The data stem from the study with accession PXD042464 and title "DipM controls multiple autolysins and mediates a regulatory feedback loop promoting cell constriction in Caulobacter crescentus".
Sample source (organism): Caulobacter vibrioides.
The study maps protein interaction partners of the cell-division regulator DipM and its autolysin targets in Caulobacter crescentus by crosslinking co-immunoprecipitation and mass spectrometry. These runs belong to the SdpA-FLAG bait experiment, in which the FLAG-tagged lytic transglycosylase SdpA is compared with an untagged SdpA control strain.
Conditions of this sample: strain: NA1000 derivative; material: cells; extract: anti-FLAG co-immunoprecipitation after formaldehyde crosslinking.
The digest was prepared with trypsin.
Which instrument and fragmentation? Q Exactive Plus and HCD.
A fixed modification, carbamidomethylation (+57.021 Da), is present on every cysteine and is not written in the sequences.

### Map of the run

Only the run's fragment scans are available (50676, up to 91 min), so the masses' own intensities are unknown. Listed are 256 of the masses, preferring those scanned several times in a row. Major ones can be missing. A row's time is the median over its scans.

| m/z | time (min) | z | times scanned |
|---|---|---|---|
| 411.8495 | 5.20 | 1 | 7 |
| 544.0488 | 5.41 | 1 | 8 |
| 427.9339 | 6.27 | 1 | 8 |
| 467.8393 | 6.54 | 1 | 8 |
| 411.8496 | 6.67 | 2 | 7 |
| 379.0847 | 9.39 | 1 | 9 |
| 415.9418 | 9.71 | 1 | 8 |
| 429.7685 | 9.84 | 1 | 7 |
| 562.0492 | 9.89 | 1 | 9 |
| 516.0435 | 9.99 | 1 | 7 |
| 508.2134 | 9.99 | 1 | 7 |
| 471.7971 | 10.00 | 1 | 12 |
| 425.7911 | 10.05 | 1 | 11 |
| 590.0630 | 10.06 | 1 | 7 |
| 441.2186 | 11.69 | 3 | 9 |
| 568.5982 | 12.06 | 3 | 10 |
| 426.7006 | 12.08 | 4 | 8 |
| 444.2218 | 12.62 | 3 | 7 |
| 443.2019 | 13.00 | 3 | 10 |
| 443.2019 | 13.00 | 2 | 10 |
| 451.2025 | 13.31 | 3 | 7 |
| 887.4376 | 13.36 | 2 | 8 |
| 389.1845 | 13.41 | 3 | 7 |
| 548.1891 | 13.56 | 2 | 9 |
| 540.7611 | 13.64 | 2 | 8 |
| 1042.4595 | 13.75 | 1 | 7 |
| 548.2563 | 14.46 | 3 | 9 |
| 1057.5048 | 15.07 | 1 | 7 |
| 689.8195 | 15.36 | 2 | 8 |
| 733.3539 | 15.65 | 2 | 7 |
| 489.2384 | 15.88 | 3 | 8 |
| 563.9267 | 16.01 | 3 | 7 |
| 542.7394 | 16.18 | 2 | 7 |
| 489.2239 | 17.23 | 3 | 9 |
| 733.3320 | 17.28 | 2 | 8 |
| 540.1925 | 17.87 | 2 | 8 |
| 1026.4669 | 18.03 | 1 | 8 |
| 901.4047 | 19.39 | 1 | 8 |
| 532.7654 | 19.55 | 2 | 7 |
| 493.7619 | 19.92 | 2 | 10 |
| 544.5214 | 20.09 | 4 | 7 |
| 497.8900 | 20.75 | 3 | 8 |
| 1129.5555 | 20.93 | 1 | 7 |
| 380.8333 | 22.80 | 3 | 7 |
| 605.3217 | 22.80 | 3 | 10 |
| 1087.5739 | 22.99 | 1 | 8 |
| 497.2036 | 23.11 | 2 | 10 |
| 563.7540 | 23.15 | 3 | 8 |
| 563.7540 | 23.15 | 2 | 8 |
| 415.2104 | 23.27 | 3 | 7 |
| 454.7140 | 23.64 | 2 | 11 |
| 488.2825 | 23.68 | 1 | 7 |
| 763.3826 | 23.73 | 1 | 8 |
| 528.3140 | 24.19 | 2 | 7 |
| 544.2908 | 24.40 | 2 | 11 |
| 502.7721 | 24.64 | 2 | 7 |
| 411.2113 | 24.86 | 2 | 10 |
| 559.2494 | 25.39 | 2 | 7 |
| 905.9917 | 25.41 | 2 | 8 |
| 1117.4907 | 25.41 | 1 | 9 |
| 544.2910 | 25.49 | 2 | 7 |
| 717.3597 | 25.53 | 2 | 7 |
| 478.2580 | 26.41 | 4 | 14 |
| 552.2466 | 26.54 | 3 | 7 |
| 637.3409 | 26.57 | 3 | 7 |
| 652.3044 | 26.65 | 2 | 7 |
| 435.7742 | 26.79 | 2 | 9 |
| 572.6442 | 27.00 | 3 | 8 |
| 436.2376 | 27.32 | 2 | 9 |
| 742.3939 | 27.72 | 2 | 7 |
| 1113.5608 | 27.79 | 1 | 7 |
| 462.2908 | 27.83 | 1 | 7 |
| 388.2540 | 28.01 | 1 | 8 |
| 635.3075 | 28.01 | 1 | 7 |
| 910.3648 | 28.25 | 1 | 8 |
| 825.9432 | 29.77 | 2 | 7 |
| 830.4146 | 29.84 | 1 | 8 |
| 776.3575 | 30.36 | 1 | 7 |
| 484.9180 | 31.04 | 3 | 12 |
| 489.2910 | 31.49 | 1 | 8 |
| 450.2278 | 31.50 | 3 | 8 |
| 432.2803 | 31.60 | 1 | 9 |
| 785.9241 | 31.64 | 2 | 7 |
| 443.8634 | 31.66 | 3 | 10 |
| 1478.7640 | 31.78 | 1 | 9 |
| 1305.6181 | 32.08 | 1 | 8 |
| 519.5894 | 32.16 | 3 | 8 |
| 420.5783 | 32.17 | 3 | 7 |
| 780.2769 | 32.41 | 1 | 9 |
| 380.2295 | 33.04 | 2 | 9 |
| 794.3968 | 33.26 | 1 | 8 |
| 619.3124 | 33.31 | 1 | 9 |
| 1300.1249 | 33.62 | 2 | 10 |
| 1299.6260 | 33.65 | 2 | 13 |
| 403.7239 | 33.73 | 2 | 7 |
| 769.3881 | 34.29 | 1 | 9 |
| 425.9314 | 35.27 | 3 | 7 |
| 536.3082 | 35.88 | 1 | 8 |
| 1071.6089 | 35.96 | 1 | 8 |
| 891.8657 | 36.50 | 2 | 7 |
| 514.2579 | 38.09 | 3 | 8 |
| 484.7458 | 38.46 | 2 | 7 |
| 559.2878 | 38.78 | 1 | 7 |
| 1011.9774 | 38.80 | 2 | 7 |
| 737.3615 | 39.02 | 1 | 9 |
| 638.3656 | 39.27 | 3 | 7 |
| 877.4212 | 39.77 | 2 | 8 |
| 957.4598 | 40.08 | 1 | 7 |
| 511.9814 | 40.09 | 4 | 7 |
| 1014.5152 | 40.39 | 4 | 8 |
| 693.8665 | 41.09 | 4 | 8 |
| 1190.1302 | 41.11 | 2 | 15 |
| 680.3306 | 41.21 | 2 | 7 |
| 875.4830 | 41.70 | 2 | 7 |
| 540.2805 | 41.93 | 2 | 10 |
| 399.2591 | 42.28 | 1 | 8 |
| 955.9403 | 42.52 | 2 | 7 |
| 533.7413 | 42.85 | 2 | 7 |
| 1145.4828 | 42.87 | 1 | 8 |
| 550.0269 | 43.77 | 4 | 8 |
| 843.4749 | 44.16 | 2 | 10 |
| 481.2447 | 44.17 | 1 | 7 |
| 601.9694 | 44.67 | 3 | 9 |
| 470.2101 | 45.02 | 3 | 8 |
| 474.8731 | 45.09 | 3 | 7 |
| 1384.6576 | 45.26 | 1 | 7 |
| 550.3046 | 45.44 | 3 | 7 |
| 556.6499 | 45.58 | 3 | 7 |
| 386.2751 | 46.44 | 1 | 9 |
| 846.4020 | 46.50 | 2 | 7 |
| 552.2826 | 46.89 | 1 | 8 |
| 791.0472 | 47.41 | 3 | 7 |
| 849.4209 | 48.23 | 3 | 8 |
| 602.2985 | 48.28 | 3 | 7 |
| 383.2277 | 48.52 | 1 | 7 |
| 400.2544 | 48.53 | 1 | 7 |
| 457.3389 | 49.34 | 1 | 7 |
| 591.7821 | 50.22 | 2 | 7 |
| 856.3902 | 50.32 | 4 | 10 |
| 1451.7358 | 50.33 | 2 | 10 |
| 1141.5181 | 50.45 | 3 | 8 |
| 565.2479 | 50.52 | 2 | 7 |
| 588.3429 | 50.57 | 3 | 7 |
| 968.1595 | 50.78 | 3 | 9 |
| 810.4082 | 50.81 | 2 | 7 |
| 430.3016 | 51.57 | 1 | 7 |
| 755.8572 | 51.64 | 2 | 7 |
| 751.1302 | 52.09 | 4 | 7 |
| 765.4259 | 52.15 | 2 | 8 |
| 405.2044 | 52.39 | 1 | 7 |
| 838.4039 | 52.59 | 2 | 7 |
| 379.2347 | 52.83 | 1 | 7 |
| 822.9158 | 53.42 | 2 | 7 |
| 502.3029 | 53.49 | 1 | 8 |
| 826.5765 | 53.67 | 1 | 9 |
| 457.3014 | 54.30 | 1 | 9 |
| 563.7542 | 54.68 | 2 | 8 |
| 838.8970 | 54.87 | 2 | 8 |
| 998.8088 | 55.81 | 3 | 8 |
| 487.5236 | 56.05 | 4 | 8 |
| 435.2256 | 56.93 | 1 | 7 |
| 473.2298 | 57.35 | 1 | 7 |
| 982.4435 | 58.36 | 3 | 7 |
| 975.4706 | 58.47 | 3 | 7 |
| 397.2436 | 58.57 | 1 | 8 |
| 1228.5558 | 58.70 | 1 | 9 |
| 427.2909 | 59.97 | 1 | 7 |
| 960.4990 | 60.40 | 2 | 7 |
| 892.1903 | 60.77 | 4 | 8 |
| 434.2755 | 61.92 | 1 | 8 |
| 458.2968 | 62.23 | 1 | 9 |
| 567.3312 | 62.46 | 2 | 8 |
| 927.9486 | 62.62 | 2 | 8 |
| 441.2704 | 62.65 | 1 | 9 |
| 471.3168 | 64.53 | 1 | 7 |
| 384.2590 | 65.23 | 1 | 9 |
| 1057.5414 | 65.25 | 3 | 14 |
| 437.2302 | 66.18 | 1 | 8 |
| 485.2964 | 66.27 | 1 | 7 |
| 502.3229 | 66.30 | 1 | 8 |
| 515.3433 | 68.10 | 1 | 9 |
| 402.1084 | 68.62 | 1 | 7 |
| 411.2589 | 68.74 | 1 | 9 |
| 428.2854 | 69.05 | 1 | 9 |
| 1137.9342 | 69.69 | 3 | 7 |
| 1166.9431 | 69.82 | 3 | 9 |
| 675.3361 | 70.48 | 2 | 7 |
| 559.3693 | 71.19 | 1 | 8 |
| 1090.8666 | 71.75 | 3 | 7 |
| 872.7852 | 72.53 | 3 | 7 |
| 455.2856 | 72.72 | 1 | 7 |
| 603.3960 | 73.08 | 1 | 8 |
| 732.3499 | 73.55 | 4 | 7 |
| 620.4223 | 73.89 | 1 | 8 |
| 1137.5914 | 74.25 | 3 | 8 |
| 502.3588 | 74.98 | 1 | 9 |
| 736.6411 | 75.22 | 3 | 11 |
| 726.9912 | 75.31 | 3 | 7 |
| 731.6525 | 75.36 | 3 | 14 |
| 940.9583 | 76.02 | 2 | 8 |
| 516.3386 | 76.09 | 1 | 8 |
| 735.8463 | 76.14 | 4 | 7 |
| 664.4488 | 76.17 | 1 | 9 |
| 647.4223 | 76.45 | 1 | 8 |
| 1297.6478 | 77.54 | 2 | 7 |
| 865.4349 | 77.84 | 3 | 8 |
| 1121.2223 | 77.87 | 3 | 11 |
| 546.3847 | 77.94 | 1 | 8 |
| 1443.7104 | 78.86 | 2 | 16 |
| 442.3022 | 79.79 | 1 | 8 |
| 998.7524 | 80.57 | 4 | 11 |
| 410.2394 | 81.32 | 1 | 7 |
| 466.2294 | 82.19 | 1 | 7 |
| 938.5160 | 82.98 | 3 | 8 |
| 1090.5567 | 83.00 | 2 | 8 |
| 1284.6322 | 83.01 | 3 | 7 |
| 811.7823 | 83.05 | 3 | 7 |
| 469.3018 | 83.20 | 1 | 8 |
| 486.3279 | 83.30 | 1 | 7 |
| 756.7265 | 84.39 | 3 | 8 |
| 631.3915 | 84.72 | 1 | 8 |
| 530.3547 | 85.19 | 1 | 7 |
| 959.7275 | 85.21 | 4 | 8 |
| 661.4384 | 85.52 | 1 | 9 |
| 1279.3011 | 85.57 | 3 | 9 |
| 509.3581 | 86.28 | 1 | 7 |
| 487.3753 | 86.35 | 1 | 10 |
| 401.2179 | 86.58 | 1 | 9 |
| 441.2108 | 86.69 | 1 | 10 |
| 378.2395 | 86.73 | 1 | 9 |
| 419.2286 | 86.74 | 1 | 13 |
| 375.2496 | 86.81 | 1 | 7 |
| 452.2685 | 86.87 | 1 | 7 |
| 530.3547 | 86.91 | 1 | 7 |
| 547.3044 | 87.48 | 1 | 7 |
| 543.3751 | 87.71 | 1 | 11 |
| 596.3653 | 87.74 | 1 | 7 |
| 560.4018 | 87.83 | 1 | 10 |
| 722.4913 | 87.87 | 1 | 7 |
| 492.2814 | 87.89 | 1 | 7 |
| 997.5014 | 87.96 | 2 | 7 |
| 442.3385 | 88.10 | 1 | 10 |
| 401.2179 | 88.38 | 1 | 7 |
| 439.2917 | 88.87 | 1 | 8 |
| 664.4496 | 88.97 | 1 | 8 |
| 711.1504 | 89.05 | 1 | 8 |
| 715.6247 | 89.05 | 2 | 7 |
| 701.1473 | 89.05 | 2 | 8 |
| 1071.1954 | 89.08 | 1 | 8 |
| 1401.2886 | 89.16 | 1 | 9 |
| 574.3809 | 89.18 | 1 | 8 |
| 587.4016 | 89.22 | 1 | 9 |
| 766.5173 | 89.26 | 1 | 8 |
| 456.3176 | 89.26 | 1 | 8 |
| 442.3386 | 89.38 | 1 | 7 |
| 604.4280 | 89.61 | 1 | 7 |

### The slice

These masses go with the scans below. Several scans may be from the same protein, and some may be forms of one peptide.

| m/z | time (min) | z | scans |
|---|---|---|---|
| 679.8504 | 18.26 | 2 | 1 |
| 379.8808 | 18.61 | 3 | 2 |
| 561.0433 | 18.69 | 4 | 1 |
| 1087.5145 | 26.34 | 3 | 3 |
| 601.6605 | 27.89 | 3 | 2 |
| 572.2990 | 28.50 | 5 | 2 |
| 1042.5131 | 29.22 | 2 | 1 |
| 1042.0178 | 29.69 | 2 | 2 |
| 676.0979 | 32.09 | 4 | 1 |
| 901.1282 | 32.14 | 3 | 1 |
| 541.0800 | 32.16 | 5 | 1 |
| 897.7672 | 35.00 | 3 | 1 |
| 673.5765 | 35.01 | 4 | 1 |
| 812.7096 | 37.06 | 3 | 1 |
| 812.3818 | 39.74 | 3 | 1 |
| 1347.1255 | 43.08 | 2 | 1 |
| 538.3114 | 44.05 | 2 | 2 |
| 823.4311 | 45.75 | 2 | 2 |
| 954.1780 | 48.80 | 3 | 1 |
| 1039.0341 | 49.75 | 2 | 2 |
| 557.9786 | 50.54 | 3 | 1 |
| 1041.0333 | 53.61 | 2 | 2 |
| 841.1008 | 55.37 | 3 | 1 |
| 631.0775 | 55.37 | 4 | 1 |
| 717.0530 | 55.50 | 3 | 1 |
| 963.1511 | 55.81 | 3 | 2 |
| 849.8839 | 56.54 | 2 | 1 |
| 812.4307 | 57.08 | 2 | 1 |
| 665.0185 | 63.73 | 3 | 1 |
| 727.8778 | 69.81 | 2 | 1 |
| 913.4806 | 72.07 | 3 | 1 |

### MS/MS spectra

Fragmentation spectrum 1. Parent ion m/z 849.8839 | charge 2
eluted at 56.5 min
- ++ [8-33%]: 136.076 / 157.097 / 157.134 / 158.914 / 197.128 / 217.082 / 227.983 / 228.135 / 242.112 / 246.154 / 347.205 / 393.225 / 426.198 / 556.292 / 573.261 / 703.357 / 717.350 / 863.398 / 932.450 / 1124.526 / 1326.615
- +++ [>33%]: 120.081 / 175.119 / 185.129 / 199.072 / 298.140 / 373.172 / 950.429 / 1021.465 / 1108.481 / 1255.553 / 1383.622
Ranked matches:
#1 DTVGAFSASCFYFAR (prob. 99%)
Explained peaks:
mz,ion
175.119,y(1) +R
246.154,y(2) +A
393.225,y(3) +F
556.292,y(4) +Y
703.357,y(5) +F
863.398,y(6) +C
950.429,y(7) +S
1021.465,y(8) +A
1108.481,y(9) +S
1255.553,y(10) +F
1326.615,y(11) +A
1383.622,y(12) +G
217.082,b(2) +DT
373.172,b(4) +VG
199.072,b(2)-H2O
298.140,b(3)-H2O
426.198,b(5)-H2O
573.261,b(6)-H2O
157.097,VG internal
228.135,VGA internal
120.081,imm(F)
136.076,imm(Y)

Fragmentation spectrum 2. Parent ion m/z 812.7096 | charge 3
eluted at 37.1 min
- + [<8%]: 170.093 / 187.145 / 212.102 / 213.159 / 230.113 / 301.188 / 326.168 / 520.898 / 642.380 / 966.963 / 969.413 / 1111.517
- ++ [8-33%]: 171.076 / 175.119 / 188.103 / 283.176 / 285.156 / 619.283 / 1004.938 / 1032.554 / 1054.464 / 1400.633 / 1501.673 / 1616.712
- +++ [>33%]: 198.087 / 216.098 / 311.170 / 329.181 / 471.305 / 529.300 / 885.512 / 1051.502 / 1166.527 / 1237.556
Ranked matches:
#1 NTIVASAYDTYAN(+0.98)GGMYGDPAKR (prob. 99%)
Explained peaks:
mz,ion
175.119,y(1) +R
471.305,y(4) +PAK
1051.502,y(10)
1166.527,y(11) +N(+0.98)
1237.556,y(12) +A
619.283,y(12)(2+)
1400.633,y(13) +Y
1501.673,y(14) +T
1616.712,y(15) +D
969.413,y(18)(2+) +SAY
1004.938,y(19)(2+) +A
1054.464,y(20)(2+) +V
216.098,b(2) +NT
329.181,b(3) +I
285.156,y(5)-NH3(2+)
198.087,b(2)-H2O
311.170,b(3)-H2O
188.103,a(2)
301.188,a(3)
212.102,ASA-H2O internal
213.159,IV internal
230.113,ASA internal

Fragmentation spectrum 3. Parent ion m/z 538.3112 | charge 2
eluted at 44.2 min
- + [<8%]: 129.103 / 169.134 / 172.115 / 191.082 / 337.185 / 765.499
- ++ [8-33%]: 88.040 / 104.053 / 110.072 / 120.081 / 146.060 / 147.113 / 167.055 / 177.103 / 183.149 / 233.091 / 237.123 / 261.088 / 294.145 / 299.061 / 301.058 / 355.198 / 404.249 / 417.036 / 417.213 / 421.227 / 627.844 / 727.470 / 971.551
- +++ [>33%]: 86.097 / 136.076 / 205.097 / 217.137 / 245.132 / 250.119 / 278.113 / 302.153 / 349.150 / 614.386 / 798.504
Ranked matches:
#1 NYALPIGSLK (prob. 99%)
Explained peaks:
mz,ion
147.113,y(1) +K
404.249,y(4) +GSL
614.386,y(6) +PI
727.470,y(7) +L
798.504,y(8) +A
278.113,b(2) +NY
349.150,b(3) +A
129.103,y(1)-H2O
261.088,b(2)-NH3
250.119,a(2)
355.198,PIGS internal
86.097,imm(L/I)
136.076,imm(Y)

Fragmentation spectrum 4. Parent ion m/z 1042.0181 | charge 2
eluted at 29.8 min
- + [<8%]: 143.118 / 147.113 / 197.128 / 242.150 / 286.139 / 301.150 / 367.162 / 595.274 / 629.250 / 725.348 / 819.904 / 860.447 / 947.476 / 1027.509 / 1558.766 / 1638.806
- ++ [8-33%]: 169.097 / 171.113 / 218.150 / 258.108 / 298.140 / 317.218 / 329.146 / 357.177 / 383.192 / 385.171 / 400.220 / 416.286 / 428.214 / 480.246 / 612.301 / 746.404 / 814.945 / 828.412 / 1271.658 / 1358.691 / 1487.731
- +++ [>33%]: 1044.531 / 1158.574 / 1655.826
Ranked matches:
#1 VAADAPAESLNPSNTNDVVAK (prob. 99%)
Explained peaks:
mz,ion
147.113,y(1) +K
218.150,y(2) +A
317.218,y(3) +V
416.286,y(4) +V
746.404,y(7) +TND
860.447,y(8) +N
947.476,y(9) +S
1044.531,y(10) +P
1158.574,y(11) +N
1271.658,y(12) +L
1358.691,y(13) +S
1487.731,y(14) +E
1558.766,y(15) +A
1655.826,y(16) +P
828.412,y(16)(2+)
171.113,b(2) +VA
242.150,b(3) +A
357.177,b(4) +D
428.214,b(5) +A
725.348,b(8) +PAE
1027.509,y(10)-NH3
1638.806,y(16)-NH3
819.904,y(16)-NH3(2+)
143.118,a(2)
400.220,a(5)
169.097,AP internal
258.108,AAD internal
298.140,PAE internal
329.146,NDV internal
385.171,PAES internal
612.301,PAESLN internal
629.250,PSNTND internal

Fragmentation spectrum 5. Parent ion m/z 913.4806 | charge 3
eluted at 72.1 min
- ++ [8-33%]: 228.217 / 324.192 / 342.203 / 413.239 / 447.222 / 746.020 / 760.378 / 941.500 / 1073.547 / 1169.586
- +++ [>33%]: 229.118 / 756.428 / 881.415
Ranked matches:
#1 EVIAFPLNQQGQDLLMNAPANVLDK (prob. 60%)
Explained peaks:
mz,ion
756.428,y(7)
941.500,y(9) +NA
229.118,b(2) +EV
342.203,b(3) +I
413.239,b(4) +A
324.192,b(3)-H2O

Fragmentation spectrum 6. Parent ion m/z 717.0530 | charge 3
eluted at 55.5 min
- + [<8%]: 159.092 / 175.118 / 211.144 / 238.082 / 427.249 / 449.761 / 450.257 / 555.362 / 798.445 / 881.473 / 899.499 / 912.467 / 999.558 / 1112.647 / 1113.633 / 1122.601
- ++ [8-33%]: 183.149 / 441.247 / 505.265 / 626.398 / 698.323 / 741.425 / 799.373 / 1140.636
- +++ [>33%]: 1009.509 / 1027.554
Ranked matches:
#1 RALTLADGTQLPLTSWSYR (prob. 99%)
Explained peaks:
mz,ion
175.118,y(1) +R
698.323,y(5)
799.373,y(6) +T
912.467,y(7) +L
1009.509,y(8) +P
505.265,y(8)(2+)
1122.601,y(9) +L
555.362,b(5)
626.398,b(6) +A
741.425,b(7) +D
798.445,b(8) +G
899.499,b(9) +T
450.257,b(9)(2+)
1027.554,b(10) +Q
1140.636,b(11) +L
881.473,b(9)-H2O
441.247,b(9)-H2O(2+)
999.558,a(10)
1112.647,a(11)
183.149,LP-CO internal
211.144,LP internal
159.092,imm(W)

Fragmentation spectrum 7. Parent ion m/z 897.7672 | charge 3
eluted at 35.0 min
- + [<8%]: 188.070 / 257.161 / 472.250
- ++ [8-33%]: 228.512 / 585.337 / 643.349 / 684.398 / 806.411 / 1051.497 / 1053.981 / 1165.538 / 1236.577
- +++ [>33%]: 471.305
Ranked matches:
#1 AGKNTIVASAYDTYANGGMYGDPAKR (prob. 90%)
Explained peaks:
mz,ion
471.305,y(4)
643.349,y(6) +GD
806.411,y(7) +Y
1051.497,y(10) +GGM
1165.538,y(11) +N
1236.577,y(12) +A
1053.981,y(20)(2+)
257.161,b(3) +AGK
472.250,b(5) +NT
585.337,b(6) +I
684.398,b(7) +V

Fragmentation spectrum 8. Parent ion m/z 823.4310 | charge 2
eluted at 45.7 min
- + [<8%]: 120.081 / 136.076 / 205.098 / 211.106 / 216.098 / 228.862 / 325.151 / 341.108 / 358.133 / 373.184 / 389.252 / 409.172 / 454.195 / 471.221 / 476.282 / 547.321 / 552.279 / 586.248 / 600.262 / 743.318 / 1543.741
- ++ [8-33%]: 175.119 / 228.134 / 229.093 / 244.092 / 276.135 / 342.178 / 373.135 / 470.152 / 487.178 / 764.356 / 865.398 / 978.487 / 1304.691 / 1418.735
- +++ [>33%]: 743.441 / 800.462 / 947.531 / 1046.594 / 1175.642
Ranked matches:
#1 INNEEVFGPVASTIR (prob. 99%)
Explained peaks:
mz,ion
175.119,y(1) +R
389.252,y(3) +TI
476.282,y(4) +S
547.321,y(5) +A
743.441,y(7) +PV
800.462,y(8) +G
947.531,y(9) +F
1046.594,y(10) +V
1175.642,y(11) +E
1304.691,y(12) +E
1418.735,y(13) +N
228.134,b(2) +IN
342.178,b(3) +N
471.221,b(4) +E
600.262,b(5) +E
211.106,b(2)-NH3
325.151,b(3)-NH3
454.195,b(4)-NH3
205.098,FG internal
216.098,NE-CO internal
229.093,NN internal
244.092,NE internal
358.133,NNE internal
373.135,NEE internal
487.178,NNEE internal
120.081,imm(F)

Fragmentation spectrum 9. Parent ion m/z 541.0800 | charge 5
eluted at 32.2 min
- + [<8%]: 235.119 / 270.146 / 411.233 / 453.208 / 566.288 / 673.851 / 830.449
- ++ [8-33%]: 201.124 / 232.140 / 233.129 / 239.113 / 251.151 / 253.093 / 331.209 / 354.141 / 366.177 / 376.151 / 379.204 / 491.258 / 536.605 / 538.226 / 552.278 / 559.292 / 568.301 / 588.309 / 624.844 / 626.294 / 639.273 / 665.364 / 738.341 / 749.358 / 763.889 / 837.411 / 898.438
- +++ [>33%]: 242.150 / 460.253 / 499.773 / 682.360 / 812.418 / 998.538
Ranked matches:
#1 AGLVVTHDIGDPYDIHPANKQEVGR (prob. 99%)
Explained peaks:
mz,ion
232.140,y(2) +GR
331.209,y(3) +V
460.253,y(4) +E
588.309,y(5) +Q
830.449,y(7) +NK
998.538,y(9) +PA
499.773,y(9)(2+)
568.301,y(10)(2+) +H
379.204,y(10)(3+)
624.844,y(11)(2+) +I
682.360,y(12)(2+) +D
763.889,y(13)(2+) +Y
812.418,y(14)(2+) +P
898.438,y(16)(2+) +GD
242.150,b(3) +AGL
491.258,y(9)-NH3(2+)
559.292,y(10)-H2O(2+)
673.851,y(12)-NH3(2+)
201.124,VT internal
235.119,HP internal
239.113,TH internal
251.151,IH internal
253.093,HD internal
354.141,THD internal
366.177,HDI internal
376.151,DPY internal
411.233,PANK internal
453.208,VTHD internal
626.294,PYDIH internal

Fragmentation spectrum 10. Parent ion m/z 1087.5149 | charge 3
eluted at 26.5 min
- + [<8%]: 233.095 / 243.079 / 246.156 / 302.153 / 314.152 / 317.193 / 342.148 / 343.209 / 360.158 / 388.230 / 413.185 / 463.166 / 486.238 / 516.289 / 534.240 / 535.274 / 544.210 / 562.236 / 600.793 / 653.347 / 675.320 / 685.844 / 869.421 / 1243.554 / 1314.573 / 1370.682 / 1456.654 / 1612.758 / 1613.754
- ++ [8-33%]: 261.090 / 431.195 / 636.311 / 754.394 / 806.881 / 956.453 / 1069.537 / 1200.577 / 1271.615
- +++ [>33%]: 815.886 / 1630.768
Ranked matches: no confident match

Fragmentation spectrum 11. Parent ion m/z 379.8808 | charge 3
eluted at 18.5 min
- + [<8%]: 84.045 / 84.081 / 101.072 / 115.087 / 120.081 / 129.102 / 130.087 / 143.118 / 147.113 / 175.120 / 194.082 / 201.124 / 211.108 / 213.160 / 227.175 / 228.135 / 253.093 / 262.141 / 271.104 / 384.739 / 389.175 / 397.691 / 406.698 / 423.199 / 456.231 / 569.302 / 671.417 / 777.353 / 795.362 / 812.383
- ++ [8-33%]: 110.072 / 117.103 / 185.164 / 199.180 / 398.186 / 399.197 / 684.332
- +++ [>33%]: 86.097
Ranked matches:
#1 LIVQDGIHDK (prob. 99%)
Explained peaks:
mz,ion
147.113,y(1) +K
262.141,y(2) +D
399.197,y(3) +H
569.302,y(5) +GI
684.332,y(6) +D
812.383,y(7) +Q
406.698,y(7)(2+)
456.231,y(8)(2+) +V
227.175,b(2) +LI
129.102,y(1)-H2O
130.087,y(1)-NH3
795.362,y(7)-NH3
397.691,y(7)-H2O(2+)
398.186,y(7)-NH3(2+)
199.180,a(2)
185.164,IV-CO internal
213.160,IV internal
228.135,VQ internal
253.093,HD internal
423.199,DGIH internal
84.045,imm(Q-NH3)
84.081,imm(K-NH3)
86.097,imm(L/I)
101.072,imm(Q)
110.072,imm(H)

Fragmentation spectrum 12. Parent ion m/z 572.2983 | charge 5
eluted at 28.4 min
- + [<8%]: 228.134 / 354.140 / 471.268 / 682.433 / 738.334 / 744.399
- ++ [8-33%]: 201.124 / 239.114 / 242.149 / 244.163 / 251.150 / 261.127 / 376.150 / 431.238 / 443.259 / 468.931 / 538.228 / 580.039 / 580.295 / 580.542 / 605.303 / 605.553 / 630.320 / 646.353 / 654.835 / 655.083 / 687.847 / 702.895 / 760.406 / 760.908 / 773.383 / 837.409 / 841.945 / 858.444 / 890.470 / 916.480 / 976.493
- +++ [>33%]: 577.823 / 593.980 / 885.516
Relative to scan 9, the neutral mass is about 156.09 Da heavier. Shared peaks include scan 9's b(3). Shifted by that mass, divided by the ion's charge: that scan's y(9)(2+) to 577.823 (y(10)(2+) here), y(10)(2+) to 646.353 (y(11)(2+) here), y(10)(3+) to 431.238 (y(11)(3+) here), y(11)(2+) to 702.895 (y(12)(2+) here), y(12)(2+) to 760.406 (y(13)(2+) here).
Ranked matches:
#1 AGLVVTHDIGDPYDIHPANKQEVGRR (prob. 90%)
Explained peaks:
mz,ion
244.163,y(4)(2+)
577.823,y(10)(2+)
646.353,y(11)(2+) +H
431.238,y(11)(3+)
702.895,y(12)(2+) +I
468.931,y(12)(3+)
760.406,y(13)(2+) +D
841.945,y(14)(2+) +Y
890.470,y(15)(2+) +P
593.980,y(15)(3+)
976.493,y(17)(2+) +GD
242.149,b(3) +AGL
201.124,VT internal
239.114,TH internal
251.150,IH internal
354.140,THD internal
376.150,DPY internal
760.908,y(13)(2+) M+1

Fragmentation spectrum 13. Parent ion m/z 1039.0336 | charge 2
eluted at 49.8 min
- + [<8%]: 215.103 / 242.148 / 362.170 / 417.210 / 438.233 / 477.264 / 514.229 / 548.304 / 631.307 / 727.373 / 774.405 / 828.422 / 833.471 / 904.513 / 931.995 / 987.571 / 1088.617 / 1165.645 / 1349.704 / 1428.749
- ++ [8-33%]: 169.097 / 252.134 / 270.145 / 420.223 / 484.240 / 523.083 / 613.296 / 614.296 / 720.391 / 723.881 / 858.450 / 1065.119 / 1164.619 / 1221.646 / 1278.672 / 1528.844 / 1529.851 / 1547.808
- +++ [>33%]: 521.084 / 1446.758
Ranked matches:
#1 VDFPATPAGGPYAITAATASAK (prob. 99%)
Explained peaks:
mz,ion
477.264,y(5)
548.304,y(6) +A
720.391,y(8) +TA
833.471,y(9) +I
904.513,y(10) +A
1164.619,y(12) +PY
1221.646,y(13) +G
1278.672,y(14) +G
1349.704,y(15) +A
1446.758,y(16) +P
723.881,y(16)(2+)
1547.808,y(17) +T
774.405,y(17)(2+)
858.450,y(19)(2+) +PA
931.995,y(20)(2+) +F
215.103,b(2) +VD
362.170,b(3) +F
631.307,b(6) +PAT
1428.749,y(16)-H2O
613.296,b(6)-H2O
169.097,PA internal
252.134,PAT-H2O internal
270.145,PAT internal
417.210,FPAT internal
438.233,PATPA internal

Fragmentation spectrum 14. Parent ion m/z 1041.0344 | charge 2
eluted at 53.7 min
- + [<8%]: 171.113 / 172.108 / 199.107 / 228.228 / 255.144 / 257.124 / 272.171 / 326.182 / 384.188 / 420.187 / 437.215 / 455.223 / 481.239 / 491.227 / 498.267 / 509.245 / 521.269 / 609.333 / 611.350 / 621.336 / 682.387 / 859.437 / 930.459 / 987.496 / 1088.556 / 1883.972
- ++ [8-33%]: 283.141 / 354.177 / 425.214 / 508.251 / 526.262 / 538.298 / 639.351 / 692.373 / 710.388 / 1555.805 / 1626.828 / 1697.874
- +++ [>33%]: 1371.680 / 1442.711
Ranked matches:
#1 TPGQAALAPWTGAGTWTAAPR (prob. 99%)
Explained peaks:
mz,ion
272.171,y(2) +PR
859.437,y(8)
987.496,y(10) +GA
1088.556,y(11) +T
1371.680,y(13) +PW
1442.711,y(14) +A
1555.805,y(15) +L
1626.828,y(16) +A
1697.874,y(17) +A
199.107,b(2) +TP
384.188,b(4) +GQ
455.223,b(5) +A
526.262,b(6) +A
639.351,b(7) +L
710.388,b(8) +A
255.144,y(2)-NH3
326.182,y(3)-NH3
498.267,y(5)-NH3
437.215,b(5)-H2O
508.251,b(6)-H2O
509.245,b(6)-NH3
621.336,b(7)-H2O
692.373,b(8)-H2O
171.113,a(2)
611.350,a(7)
682.387,a(8)
257.124,GQA internal
283.141,PGQ internal
354.177,PGQA internal
425.214,PGQAA internal
538.298,PGQAAL internal

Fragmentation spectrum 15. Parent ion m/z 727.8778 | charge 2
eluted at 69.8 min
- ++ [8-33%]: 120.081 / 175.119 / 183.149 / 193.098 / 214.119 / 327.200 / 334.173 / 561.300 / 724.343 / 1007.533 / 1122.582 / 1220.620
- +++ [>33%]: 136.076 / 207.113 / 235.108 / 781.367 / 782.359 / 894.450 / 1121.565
Ranked matches:
#1 AYVNLLGAFMAER (prob. 99%)
Explained peaks:
mz,ion
175.119,y(1) +R
724.343,y(6)
781.367,y(7) +G
894.450,y(8) +L
1007.533,y(9) +L
1121.565,y(10) +N
235.108,b(2) +AY
334.173,b(3) +V
561.300,b(5) +NL
207.113,a(2)
214.119,VN internal
327.200,VNL internal
120.081,imm(F)
136.076,imm(Y)

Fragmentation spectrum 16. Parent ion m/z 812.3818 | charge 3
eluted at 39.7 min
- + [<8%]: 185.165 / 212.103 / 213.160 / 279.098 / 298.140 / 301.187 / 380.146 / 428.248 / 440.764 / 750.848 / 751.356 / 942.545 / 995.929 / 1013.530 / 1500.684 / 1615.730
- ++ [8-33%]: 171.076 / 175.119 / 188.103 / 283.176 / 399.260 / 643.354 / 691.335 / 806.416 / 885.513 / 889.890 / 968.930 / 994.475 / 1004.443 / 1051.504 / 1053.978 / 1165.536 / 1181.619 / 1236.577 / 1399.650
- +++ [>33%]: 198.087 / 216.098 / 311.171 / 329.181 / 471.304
Compared with scan 2, this peptide measures about 0.98 Da lighter. Recurring here: scan 2's b(2), b(3), y(1), y(4) and y(10). Shifted by that mass: that scan's y(11) to 1165.536, y(12) to 1236.577, y(13) to 1399.650, y(14) to 1500.684, y(15) to 1615.730.
Ranked matches:
#1 NTIVASAYDTYANGGMYGDPAKR (prob. 99%)
Explained peaks:
mz,ion
175.119,y(1) +R
471.304,y(4) +PAK
643.354,y(6) +GD
806.416,y(7) +Y
994.475,y(9) +GM
1051.504,y(10) +G
1165.536,y(11) +N
1236.577,y(12) +A
1399.650,y(13) +Y
1500.684,y(14) +T
750.848,y(14)(2+)
1615.730,y(15) +D
889.890,y(16)(2+) +Y
968.930,y(18)(2+) +SA
1004.443,y(19)(2+) +A
1053.978,y(20)(2+) +V
216.098,b(2) +NT
329.181,b(3) +I
428.248,b(4) +V
995.929,y(19)-NH3(2+)
198.087,b(2)-H2O
311.171,b(3)-H2O
188.103,a(2)
301.187,a(3)
185.165,IV-CO internal
213.160,IV internal
279.098,YD internal
380.146,YDT internal
751.356,y(14)(2+) M+1

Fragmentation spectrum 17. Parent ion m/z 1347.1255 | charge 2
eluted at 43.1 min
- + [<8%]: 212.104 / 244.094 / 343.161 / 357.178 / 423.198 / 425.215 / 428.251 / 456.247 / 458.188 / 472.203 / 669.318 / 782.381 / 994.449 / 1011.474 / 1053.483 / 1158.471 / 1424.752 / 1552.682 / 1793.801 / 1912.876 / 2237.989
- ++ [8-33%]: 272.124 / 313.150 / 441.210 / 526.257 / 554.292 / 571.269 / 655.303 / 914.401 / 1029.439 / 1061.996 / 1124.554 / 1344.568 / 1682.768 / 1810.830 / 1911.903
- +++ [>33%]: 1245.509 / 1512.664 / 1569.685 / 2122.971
Ranked matches:
#1 VGDALDPNTQIGPAVSEDQMETSYR (prob. 99%)
Explained peaks:
mz,ion
425.215,y(3) +SYR
526.257,y(4) +T
655.303,y(5) +E
914.401,y(7) +QM
1029.439,y(8) +D
1158.471,y(9) +E
1245.509,y(10) +S
1344.568,y(11) +V
1512.664,y(13) +PA
1569.685,y(14) +G
1682.768,y(15) +I
1810.830,y(16) +Q
1911.903,y(17) +T
2122.971,y(19) +PN
1061.996,y(19)(2+)
2237.989,y(20) +D
272.124,b(3) +VGD
343.161,b(4) +A
456.247,b(5) +L
571.269,b(6) +D
782.381,b(8) +PN
1011.474,b(10) +TQ
1124.554,b(11) +I
1552.682,y(14)-NH3
1793.801,y(16)-NH3
1053.483,y(19)-NH3(2+)
994.449,b(10)-NH3
428.251,a(5)
212.104,PN internal
244.094,DQ internal
313.150,PNT internal
357.178,GDAL internal
441.210,PNTQ internal
554.292,PNTQI internal

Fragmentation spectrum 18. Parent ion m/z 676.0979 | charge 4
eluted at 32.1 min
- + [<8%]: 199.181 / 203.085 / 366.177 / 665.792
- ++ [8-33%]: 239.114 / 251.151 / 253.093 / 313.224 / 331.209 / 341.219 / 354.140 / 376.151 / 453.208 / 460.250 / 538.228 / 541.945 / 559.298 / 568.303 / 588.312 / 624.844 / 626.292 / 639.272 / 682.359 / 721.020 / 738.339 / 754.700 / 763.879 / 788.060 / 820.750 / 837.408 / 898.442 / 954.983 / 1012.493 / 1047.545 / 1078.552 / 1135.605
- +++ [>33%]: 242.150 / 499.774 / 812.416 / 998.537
The same neutral mass as scan 9, in a different charge state and at about the same time. The peaks in common include that scan's y(5), y(9), y(9)(2+), y(10)(2+), y(11)(2+), y(12)(2+), y(14)(2+) and y(16)(2+).
Ranked matches:
#1 AGLVVTHDIGDPYDIHPANKQEVGR (prob. 99%)
Explained peaks:
mz,ion
331.209,y(3) +VGR
460.250,y(4) +E
588.312,y(5) +Q
998.537,y(9)
499.774,y(9)(2+)
1135.605,y(10) +H
568.303,y(10)(2+)
624.844,y(11)(2+) +I
682.359,y(12)(2+) +D
812.416,y(14)(2+) +PY
541.945,y(14)(3+)
898.442,y(16)(2+) +GD
954.983,y(17)(2+) +I
1012.493,y(18)(2+) +D
721.020,y(19)(3+) +H
754.700,y(20)(3+) +T
820.750,y(22)(3+) +VV
242.150,b(3) +AGL
341.219,b(4) +V
1078.552,b(11)
559.298,y(10)-H2O(2+)
313.224,a(4)
239.114,TH internal
251.151,IH internal
253.093,HD internal
354.140,THD internal
366.177,HDI internal
376.151,DPY internal
453.208,VTHD internal
626.292,PYDIH internal

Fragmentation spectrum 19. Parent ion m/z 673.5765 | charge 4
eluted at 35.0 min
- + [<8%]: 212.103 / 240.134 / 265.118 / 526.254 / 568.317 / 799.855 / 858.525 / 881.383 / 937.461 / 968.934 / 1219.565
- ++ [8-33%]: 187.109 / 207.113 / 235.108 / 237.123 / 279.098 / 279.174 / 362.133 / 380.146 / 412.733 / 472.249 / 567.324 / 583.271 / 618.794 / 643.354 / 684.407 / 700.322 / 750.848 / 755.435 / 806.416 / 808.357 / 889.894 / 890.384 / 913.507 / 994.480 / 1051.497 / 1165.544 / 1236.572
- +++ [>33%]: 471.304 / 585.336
Same neutral mass as scan 7, at another charge and at about the same time. Recurring here: scan 7's b(6), b(7), y(4), y(6), y(7), y(10), y(11) and y(12).
Ranked matches:
#1 AGKNTIVASAYDTYANGGMYGDPAKR (prob. 99%)
Explained peaks:
mz,ion
471.304,y(4)
643.354,y(6) +GD
806.416,y(7) +Y
937.461,y(8) +M
994.480,y(9) +G
1051.497,y(10) +G
526.254,y(10)(2+)
1165.544,y(11) +N
583.271,y(11)(2+)
1236.572,y(12) +A
618.794,y(12)(2+)
700.322,y(13)(2+) +Y
750.848,y(14)(2+) +T
808.357,y(15)(2+) +D
889.894,y(16)(2+) +Y
968.934,y(18)(2+) +SA
472.249,b(5)
585.336,b(6) +I
684.407,b(7) +V
755.435,b(8) +A
913.507,b(10) +SA
1219.565,y(12)-NH3
799.855,y(15)-NH3(2+)
881.383,y(16)-NH3(2+)
240.134,b(3)-NH3
567.324,b(6)-H2O
568.317,b(6)-NH3
412.733,b(9)-H2O(2+)
207.113,AY-CO internal
235.108,AY internal
237.123,TY-CO internal
265.118,TY internal
279.098,YD internal
362.133,YDT-H2O internal
380.146,YDT internal

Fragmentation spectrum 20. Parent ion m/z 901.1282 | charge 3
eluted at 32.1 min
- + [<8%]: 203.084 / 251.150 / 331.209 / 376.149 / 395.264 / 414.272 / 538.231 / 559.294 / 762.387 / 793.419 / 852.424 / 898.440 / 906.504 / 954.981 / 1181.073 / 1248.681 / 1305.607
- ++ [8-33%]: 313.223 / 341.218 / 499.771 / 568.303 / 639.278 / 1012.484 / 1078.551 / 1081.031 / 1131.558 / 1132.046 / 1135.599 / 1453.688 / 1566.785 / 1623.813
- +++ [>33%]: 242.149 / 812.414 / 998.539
The same neutral mass as scan 18, in a different charge state and at about the same time. Shared peaks include scan 18's y(9), y(9)(2+), y(10), y(10)(2+), y(14)(2+), y(16)(2+), y(17)(2+) and y(18)(2+).
Ranked matches:
#1 AGLVVTHDIGDPYDIHPANKQEVGR (prob. 99%)
Explained peaks:
mz,ion
331.209,y(3) +VGR
998.539,y(9)
499.771,y(9)(2+)
1135.599,y(10) +H
568.303,y(10)(2+)
1248.681,y(11) +I
1623.813,y(14) +PYD
812.414,y(14)(2+)
898.440,y(16)(2+) +GD
954.981,y(17)(2+) +I
1012.484,y(18)(2+) +D
1081.031,y(19)(2+) +H
1131.558,y(20)(2+) +T
1181.073,y(21)(2+) +V
242.149,b(3) +AGL
341.218,b(4) +V
793.419,b(8)
906.504,b(9) +I
1078.551,b(11) +GD
1453.688,b(14) +PYD
1566.785,b(15) +I
852.424,b(16)(2+) +H
559.294,y(10)-H2O(2+)
313.223,a(4)
251.150,IH internal
376.149,DPY internal

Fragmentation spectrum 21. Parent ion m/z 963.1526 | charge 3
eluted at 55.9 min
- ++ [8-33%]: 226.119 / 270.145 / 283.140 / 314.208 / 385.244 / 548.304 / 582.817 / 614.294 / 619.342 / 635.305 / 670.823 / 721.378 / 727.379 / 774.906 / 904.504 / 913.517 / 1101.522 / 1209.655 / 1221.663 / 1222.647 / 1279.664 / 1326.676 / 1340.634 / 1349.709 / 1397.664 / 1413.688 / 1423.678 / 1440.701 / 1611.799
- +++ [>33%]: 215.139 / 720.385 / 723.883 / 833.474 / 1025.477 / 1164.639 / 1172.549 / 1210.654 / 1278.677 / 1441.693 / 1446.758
Against scan 13, this peptide measures about 810.38 Da heavier. Shared peaks include scan 13's y(6), y(8), y(9), y(10), y(14), y(15), y(16) and y(16)(2+). Moved by the same mass: that scan's b(2) to 1025.477 (b(10) here), b(3) to 1172.549 (b(11) here), b(6) to 1441.693 (b(14) here).
Ranked matches:
#1 AGPDGAWRVDFPATPAGGPYAITAATASAK (prob. 99%)
Explained peaks:
mz,ion
548.304,y(6)
619.342,y(7) +A
720.385,y(8) +T
833.474,y(9) +I
904.504,y(10) +A
582.817,y(12)(2+) +PY
1278.677,y(14) +GG
1349.709,y(15) +A
1446.758,y(16) +P
723.883,y(16)(2+)
226.119,b(3) +AGP
1025.477,b(10)
1172.549,b(11) +F
635.305,b(12)(2+) +P
1340.634,b(13) +A
670.823,b(13)(2+)
1441.693,b(14) +T
1423.678,b(14)-H2O
1413.688,a(14)
215.139,IT internal
270.145,PAT internal
283.140,PAGG internal

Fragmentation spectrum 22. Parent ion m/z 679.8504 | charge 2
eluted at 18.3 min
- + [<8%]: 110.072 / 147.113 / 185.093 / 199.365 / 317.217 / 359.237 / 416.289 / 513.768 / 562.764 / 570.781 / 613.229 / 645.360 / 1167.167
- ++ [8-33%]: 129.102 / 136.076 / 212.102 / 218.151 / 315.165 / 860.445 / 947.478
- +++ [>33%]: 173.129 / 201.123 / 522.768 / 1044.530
Against scan 4, the neutral mass is about 724.34 Da lighter. Recurring here: that scan's y(1), y(2), y(3), y(4), y(8), y(9) and y(10).
Ranked matches:
#1 SLNPSNTNDVVAK (prob. 99%)
Explained peaks:
mz,ion
147.113,y(1) +K
218.151,y(2) +A
317.217,y(3) +V
416.289,y(4) +V
645.360,y(6) +ND
860.445,y(8) +NT
947.478,y(9) +S
1044.530,y(10) +P
522.768,y(10)(2+)
201.123,b(2) +SL
315.165,b(3) +N
129.102,y(1)-H2O
513.768,y(10)-H2O(2+)
570.781,y(11)-H2O(2+)
173.129,a(2)
185.093,PS internal
212.102,NP internal

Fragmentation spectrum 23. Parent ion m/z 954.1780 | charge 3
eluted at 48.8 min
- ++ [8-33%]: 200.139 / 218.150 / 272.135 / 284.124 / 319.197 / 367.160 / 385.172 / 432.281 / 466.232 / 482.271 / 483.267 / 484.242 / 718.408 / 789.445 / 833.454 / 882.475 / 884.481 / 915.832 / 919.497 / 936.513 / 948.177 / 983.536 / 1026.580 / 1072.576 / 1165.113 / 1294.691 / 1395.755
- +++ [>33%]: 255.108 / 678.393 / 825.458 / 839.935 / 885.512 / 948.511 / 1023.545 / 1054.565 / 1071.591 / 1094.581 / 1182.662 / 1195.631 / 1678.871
Ranked matches:
#1 DRPLPVFGTAKPGETVTASFAGQTLTAK (prob. 99%)
Explained peaks:
mz,ion
218.150,y(2) +AK
319.197,y(3) +T
432.281,y(4) +L
718.408,y(7) +GQT
789.445,y(8) +A
936.513,y(9) +F
1023.545,y(10) +S
1094.581,y(11) +A
1195.631,y(12) +T
1294.691,y(13) +V
1395.755,y(14) +T
1678.871,y(17) +PGE
839.935,y(17)(2+)
915.832,y(27)(3+)
272.135,b(2) +DR
482.271,b(4) +PL
678.393,b(6) +PV
825.458,b(7) +F
882.475,b(8) +G
983.536,b(9) +T
1054.565,b(10) +A
1182.662,b(11) +K
833.454,b(16)(2+)
919.497,b(18)(2+) +TA
200.139,y(2)-H2O
255.108,b(2)-NH3
483.267,b(9)-H2O(2+)
948.177,precursor-H2O(3+)
284.124,PGE internal
385.172,PGET internal
484.242,PGETV internal
948.511,precursor-H2O(3+) M+1

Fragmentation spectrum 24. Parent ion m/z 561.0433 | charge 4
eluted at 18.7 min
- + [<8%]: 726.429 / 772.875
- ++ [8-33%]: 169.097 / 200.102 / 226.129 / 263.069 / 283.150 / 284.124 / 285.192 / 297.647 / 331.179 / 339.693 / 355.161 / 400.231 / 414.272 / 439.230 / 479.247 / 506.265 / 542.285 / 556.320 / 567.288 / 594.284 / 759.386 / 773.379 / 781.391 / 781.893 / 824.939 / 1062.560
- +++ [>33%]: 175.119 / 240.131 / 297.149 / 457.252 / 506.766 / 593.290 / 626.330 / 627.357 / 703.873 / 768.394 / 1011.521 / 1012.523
Ranked matches:
#1 RHGQNLESTRPGVEIQTYR (prob. 99%)
Explained peaks:
mz,ion
175.119,y(1) +R
439.230,y(3) +TY
567.288,y(4) +Q
1062.560,y(9)
703.873,y(12)(2+) +STR
768.394,y(13)(2+) +E
824.939,y(14)(2+) +L
479.247,b(4)
593.290,b(5) +N
297.149,b(5)(2+)
781.391,b(14)(2+)
759.386,y(13)-H2O(2+)
772.875,b(14)-NH3(2+)
773.379,b(14)-NH3(2+) M+1
781.893,b(14)(2+) M+1

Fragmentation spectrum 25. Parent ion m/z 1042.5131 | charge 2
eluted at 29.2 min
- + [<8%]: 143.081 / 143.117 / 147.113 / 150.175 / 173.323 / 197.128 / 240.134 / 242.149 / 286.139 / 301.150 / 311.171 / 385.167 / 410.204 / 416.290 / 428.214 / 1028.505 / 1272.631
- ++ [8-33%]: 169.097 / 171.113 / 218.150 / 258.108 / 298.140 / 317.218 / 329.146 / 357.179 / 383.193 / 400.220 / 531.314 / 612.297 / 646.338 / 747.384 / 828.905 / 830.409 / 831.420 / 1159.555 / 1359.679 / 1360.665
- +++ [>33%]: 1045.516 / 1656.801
Compared with scan 4, the neutral mass is about 0.99 Da heavier. Recurring here: scan 4's b(2), b(3), b(4), b(5), y(1), y(2), y(3) and y(4). Shifted by that mass: that scan's y(7) to 747.384, y(10) to 1045.516, y(11) to 1159.555, y(12) to 1272.631, y(13) to 1359.679.
Ranked matches:
#1 VAADAPAESLNPSNTN(+0.98)DVVAK (prob. 98%)
Explained peaks:
mz,ion
147.113,y(1) +K
218.150,y(2) +A
317.218,y(3) +V
416.290,y(4) +V
531.314,y(5) +D
646.338,y(6) +N(+0.98)
747.384,y(7) +T
1045.516,y(10) +PSN
1159.555,y(11) +N
1272.631,y(12) +L
1359.679,y(13) +S
1656.801,y(16) +PAE
828.905,y(16)(2+)
171.113,b(2) +VA
242.149,b(3) +A
357.179,b(4) +D
428.214,b(5) +A
410.204,b(5)-H2O
143.117,a(2)
400.220,a(5)
143.081,AA internal
169.097,AP internal
240.134,APA internal
258.108,AAD internal
298.140,PAE internal
329.146,AADA internal
612.297,PAESLN internal

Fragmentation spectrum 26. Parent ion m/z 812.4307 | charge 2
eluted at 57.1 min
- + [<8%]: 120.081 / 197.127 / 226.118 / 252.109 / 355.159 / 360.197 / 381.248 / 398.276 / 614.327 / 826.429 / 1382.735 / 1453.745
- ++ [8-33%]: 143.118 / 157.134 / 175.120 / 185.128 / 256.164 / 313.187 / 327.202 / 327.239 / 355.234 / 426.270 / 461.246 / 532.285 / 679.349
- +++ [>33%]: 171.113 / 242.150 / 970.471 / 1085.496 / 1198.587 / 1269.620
Ranked matches:
#1 AVAIALDGSFFATGQR (prob. 99%)
Explained peaks:
mz,ion
175.120,y(1) +R
360.197,y(3) +GQ
461.246,y(4) +T
532.285,y(5) +A
679.349,y(6) +F
826.429,y(7) +F
970.471,y(9) +GS
1085.496,y(10) +D
1198.587,y(11) +L
1269.620,y(12) +A
1453.745,y(14) +AI
171.113,b(2) +AV
242.150,b(3) +A
355.234,b(4) +I
426.270,b(5) +A
143.118,a(2)
327.239,a(4)
398.276,a(5)
157.134,AI-CO internal
185.128,AI internal
256.164,AIA internal
120.081,imm(F)

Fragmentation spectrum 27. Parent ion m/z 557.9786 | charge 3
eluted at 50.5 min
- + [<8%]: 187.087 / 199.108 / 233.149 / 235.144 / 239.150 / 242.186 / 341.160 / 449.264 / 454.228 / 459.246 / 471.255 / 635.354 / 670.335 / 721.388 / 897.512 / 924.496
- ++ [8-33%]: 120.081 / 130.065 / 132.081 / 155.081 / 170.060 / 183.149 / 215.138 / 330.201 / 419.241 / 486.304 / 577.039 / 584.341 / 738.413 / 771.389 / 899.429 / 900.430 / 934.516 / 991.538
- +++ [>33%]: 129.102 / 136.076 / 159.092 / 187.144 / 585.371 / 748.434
Ranked matches:
#1 IKLDNPGWYVRPTL (prob. 98%)
Explained peaks:
mz,ion
233.149,y(2) +TL
330.201,y(3) +P
486.304,y(4) +R
585.371,y(5) +V
748.434,y(6) +Y
934.516,y(7) +W
991.538,y(8) +G
242.186,b(2) +IK
584.341,b(5) +LDN
738.413,b(7) +PG
924.496,b(8) +W
215.138,y(2)-H2O
235.144,y(4)-NH3(2+)
459.246,y(7)-NH3(2+)
721.388,b(7)-NH3
155.081,PG internal
199.108,PT internal
341.160,PGW internal
419.241,YVR internal
471.255,KLDN internal
136.076,imm(Y)
159.092,imm(W)

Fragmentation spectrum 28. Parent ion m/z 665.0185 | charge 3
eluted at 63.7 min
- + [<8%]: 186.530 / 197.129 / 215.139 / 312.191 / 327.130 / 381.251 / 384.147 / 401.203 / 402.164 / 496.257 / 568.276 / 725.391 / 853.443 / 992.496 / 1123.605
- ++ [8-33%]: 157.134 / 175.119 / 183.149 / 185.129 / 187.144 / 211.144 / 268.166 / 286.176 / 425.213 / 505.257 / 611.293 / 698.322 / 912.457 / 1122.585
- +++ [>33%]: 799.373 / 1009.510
Relative to scan 6, the neutral mass is about 156.10 Da lighter. The peaks in common include that scan's y(1), y(5), y(6), y(7), y(8), y(8)(2+) and y(9).
Ranked matches:
#1 ALTLADGTQLPLTSWSYR (prob. 99%)
Explained peaks:
mz,ion
175.119,y(1) +R
425.213,y(3) +SY
611.293,y(4) +W
698.322,y(5) +S
799.373,y(6) +T
912.457,y(7) +L
1009.510,y(8) +P
505.257,y(8)(2+)
1122.585,y(9) +L
185.129,b(2) +AL
286.176,b(3) +T
496.257,y(8)-H2O(2+)
268.166,b(3)-H2O
381.251,b(4)-H2O
853.443,b(9)-H2O
157.134,a(2)
183.149,LP-CO internal
187.144,LT-CO internal
197.129,LT-H2O internal
211.144,LP internal
215.139,LT internal
312.191,PLT internal
401.203,TLAD internal
402.164,DGTQ internal

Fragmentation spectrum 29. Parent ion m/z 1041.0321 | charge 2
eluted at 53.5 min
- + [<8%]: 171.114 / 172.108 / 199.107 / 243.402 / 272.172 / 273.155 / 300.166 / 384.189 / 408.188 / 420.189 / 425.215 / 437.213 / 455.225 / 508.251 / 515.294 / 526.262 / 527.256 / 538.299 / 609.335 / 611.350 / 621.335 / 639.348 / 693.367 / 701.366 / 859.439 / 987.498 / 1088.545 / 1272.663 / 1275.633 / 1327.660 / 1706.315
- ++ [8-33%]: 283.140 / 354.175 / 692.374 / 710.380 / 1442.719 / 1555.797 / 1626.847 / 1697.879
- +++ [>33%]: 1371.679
Same precursor as scan 14 and at about the same time. The peaks in common include scan 14's y(8), y(10), y(11), y(13), y(14), y(15), y(16) and y(17).
Ranked matches:
#1 TPGQAALAPWTGAGTWTAAPR (prob. 99%)
Explained peaks:
mz,ion
272.172,y(2) +PR
515.294,y(5) +TAA
701.366,y(6) +W
859.439,y(8) +GT
987.498,y(10) +GA
1088.545,y(11) +T
1371.679,y(13) +PW
1442.719,y(14) +A
1555.797,y(15) +L
1626.847,y(16) +A
1697.879,y(17) +A
199.107,b(2) +TP
384.189,b(4) +GQ
455.225,b(5) +A
526.262,b(6) +A
639.348,b(7) +L
710.380,b(8) +A
437.213,b(5)-H2O
508.251,b(6)-H2O
621.335,b(7)-H2O
692.374,b(8)-H2O
693.367,b(8)-NH3
171.114,a(2)
611.350,a(7)
283.140,PGQ internal
354.175,PGQA internal
425.215,PGQAA internal
538.299,PGQAAL internal

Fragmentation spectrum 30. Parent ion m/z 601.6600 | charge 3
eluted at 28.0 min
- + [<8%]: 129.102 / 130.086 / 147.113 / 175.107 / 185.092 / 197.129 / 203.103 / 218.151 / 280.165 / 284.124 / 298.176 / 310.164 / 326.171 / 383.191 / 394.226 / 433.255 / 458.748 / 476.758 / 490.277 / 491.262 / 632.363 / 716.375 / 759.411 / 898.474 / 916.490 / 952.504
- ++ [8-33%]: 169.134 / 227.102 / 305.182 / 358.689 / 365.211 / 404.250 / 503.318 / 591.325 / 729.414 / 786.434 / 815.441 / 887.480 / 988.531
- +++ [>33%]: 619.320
Ranked matches:
#1 RLYGEPVTTGPEVVSAK (prob. 99%)
Explained peaks:
mz,ion
147.113,y(1) +K
218.151,y(2) +A
305.182,y(3) +S
404.250,y(4) +V
503.318,y(5) +V
632.363,y(6) +E
729.414,y(7) +P
365.211,y(7)(2+)
786.434,y(8) +G
887.480,y(9) +T
988.531,y(10) +T
433.255,b(3) +RLY
490.277,b(4) +G
619.320,b(5) +E
310.164,b(5)(2+)
716.375,b(6) +P
358.689,b(6)(2+)
815.441,b(7) +V
916.490,b(8) +T
458.748,b(8)(2+)
129.102,y(1)-H2O
130.086,y(1)-NH3
898.474,b(8)-H2O
591.325,a(5)
169.134,PV-CO internal
175.107,TT-CO internal
185.092,TT-H2O internal
197.129,PV internal
203.103,TT internal
227.102,EP internal
280.165,PVT-H2O internal
284.124,GEP internal
298.176,PVT internal
326.171,EPV internal
383.191,GEPV internal

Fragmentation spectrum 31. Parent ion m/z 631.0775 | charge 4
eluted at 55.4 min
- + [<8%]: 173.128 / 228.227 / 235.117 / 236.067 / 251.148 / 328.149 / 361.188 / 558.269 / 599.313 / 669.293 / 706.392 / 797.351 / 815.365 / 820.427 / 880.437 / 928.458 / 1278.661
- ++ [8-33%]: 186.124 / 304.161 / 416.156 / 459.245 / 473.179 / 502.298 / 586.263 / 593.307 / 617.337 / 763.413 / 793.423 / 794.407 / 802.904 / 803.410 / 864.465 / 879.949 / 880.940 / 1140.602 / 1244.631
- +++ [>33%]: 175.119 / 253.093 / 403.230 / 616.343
Ranked matches:
#1 DHYGLTQLVLHPETPGFNVVER (prob. 99%)
Explained peaks:
mz,ion
175.119,y(1) +R
304.161,y(2) +E
403.230,y(3) +V
502.298,y(4) +V
616.343,y(5) +N
763.413,y(6) +F
820.427,y(7) +G
459.245,y(8)(2+) +P
1244.631,y(11) +PET
253.093,b(2) +DH
416.156,b(3) +Y
473.179,b(4) +G
586.263,b(5) +L
815.365,b(7) +TQ
928.458,b(8) +L
1140.602,b(10) +VL
802.904,b(14)(2+)
879.949,b(16)(2+) +PG
599.313,y(5)-NH3
803.410,y(7)-NH3
669.293,b(6)-H2O
797.351,b(7)-H2O
794.407,b(14)-NH3(2+)
558.269,a(5)
235.117,HP internal
328.149,PET internal
361.188,FNV internal

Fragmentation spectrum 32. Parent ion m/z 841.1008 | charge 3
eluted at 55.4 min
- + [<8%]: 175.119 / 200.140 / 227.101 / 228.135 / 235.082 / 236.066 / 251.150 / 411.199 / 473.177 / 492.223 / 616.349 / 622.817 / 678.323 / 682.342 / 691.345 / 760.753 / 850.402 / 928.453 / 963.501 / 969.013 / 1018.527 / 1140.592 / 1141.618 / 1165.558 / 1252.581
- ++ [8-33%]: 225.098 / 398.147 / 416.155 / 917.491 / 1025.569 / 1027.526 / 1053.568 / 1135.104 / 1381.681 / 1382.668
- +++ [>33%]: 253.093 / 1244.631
Same neutral mass as scan 31, at another charge and at about the same time. Shared peaks include scan 31's b(2), b(3), b(4), b(8), b(10), y(1), y(5) and y(11).
Ranked matches:
#1 DHYGLTQLVLHPETPGFNVVER (prob. 99%)
Explained peaks:
mz,ion
175.119,y(1) +R
616.349,y(5)
917.491,y(8) +PGF
1018.527,y(9) +T
1244.631,y(11) +PE
622.817,y(11)(2+)
1381.681,y(12) +H
691.345,y(12)(2+)
1053.568,y(19)(2+)
1135.104,y(20)(2+) +Y
253.093,b(2) +DH
416.155,b(3) +Y
473.177,b(4) +G
928.453,b(8)
1027.526,b(9) +V
1140.592,b(10) +L
682.342,y(12)-H2O(2+)
235.082,b(2)-H2O
398.147,b(3)-H2O
1165.558,b(21)-NH3(2+)
225.098,a(2)
227.101,PE internal
251.150,LH internal

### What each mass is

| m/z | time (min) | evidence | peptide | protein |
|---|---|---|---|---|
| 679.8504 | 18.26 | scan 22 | SLNPSNTNDVVAK | xylA |
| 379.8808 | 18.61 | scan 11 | LIVQDGIHDK | xylA |
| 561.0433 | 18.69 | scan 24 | RHGQNLESTRPGVEIQTYR | xylA |
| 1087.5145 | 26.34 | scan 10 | unknown | - |
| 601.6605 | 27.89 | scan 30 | RLYGEPVTTGPEVVSAK | Sialic acid-specific 9-O-acetylesterase (A0A0H3CCH7) |
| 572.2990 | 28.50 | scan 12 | AGLVVTHDIGDPYDIHPANKQEVGRR | Sialic acid-specific 9-O-acetylesterase (A0A0H3CCH7) |
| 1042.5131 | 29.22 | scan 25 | VAADAPAESLNPSNTN(+0.98)DVVAK | xylA |
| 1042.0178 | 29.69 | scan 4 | VAADAPAESLNPSNTNDVVAK | xylA |
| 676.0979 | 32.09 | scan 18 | AGLVVTHDIGDPYDIHPANKQEVGR | Sialic acid-specific 9-O-acetylesterase (A0A0H3CCH7) |
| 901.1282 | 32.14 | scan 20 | AGLVVTHDIGDPYDIHPANKQEVGR | Sialic acid-specific 9-O-acetylesterase (A0A0H3CCH7) |
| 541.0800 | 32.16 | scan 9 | AGLVVTHDIGDPYDIHPANKQEVGR | Sialic acid-specific 9-O-acetylesterase (A0A0H3CCH7) |
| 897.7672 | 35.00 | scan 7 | AGKNTIVASAYDTYANGGMYGDPAKR | Sialic acid-specific 9-O-acetylesterase (A0A0H3CCH7) |
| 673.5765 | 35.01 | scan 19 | AGKNTIVASAYDTYANGGMYGDPAKR | Sialic acid-specific 9-O-acetylesterase (A0A0H3CCH7) |
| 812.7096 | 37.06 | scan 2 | NTIVASAYDTYAN(+0.98)GGMYGDPAKR | Sialic acid-specific 9-O-acetylesterase (A0A0H3CCH7) |
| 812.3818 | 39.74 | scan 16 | NTIVASAYDTYANGGMYGDPAKR | Sialic acid-specific 9-O-acetylesterase (A0A0H3CCH7) |
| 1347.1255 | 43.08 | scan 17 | VGDALDPNTQIGPAVSEDQMETSYR | xylA |
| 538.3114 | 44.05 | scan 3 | NYALPIGSLK | Sialic acid-specific 9-O-acetylesterase (A0A0H3CCH7) |
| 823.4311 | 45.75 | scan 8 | INNEEVFGPVASTIR | xylA |
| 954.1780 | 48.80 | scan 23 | DRPLPVFGTAKPGETVTASFAGQTLTAK | Sialic acid-specific 9-O-acetylesterase (A0A0H3CCH7) |
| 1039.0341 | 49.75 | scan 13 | VDFPATPAGGPYAITAATASAK | Sialic acid-specific 9-O-acetylesterase (A0A0H3CCH7) |
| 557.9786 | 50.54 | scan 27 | IKLDNPGWYVRPTL | xylA |
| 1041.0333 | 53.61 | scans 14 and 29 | TPGQAALAPWTGAGTWTAAPR | Sialic acid-specific 9-O-acetylesterase (A0A0H3CCH7) |
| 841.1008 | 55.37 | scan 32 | DHYGLTQLVLHPETPGFNVVER | aspS |
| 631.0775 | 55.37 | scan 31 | DHYGLTQLVLHPETPGFNVVER | aspS |
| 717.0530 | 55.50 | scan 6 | RALTLADGTQLPLTSWSYR | Sialic acid-specific 9-O-acetylesterase (A0A0H3CCH7) |
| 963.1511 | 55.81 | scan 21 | AGPDGAWRVDFPATPAGGPYAITAATASAK | Sialic acid-specific 9-O-acetylesterase (A0A0H3CCH7) |
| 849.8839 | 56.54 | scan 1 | DTVGAFSASCFYFAR | Sialic acid-specific 9-O-acetylesterase (A0A0H3CCH7) |
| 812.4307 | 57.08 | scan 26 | AVAIALDGSFFATGQR | xylA |
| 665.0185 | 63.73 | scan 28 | ALTLADGTQLPLTSWSYR | Sialic acid-specific 9-O-acetylesterase (A0A0H3CCH7) |
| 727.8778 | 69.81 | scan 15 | AYVNLLGAFMAER | Sialic acid-specific 9-O-acetylesterase (A0A0H3CCH7) |
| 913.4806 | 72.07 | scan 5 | EVIAFPLNQQGQDLLMNAPANVLDK (uncertain) | aspS, if the peptide is right |

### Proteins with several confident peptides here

- Scans 1, 2, 3, 6, 7, 9, 12, 13, 14, 15, 16, 18, 19, 20, 21, 23, 28, 29 and 30: 14 peptides of Sialic acid-specific 9-O-acetylesterase (CCNA_03151, A0A0H3CCH7). These scans cover residues 36-93, 165-179, 249-269, 337-390, 443-455, 503-528 and 535-551 of its 637 residues.
- Scans 4, 8, 11, 17, 22, 24, 25, 26 and 27: 8 peptides of Alpha-ketoglutaric semialdehyde dehydrogenase xylA (xylA, A0A0H3C801). These scans cover residues 14-34, 119-137, 265-280, 287-296, 310-334, 353-366 and 376-390 of its 478 residues.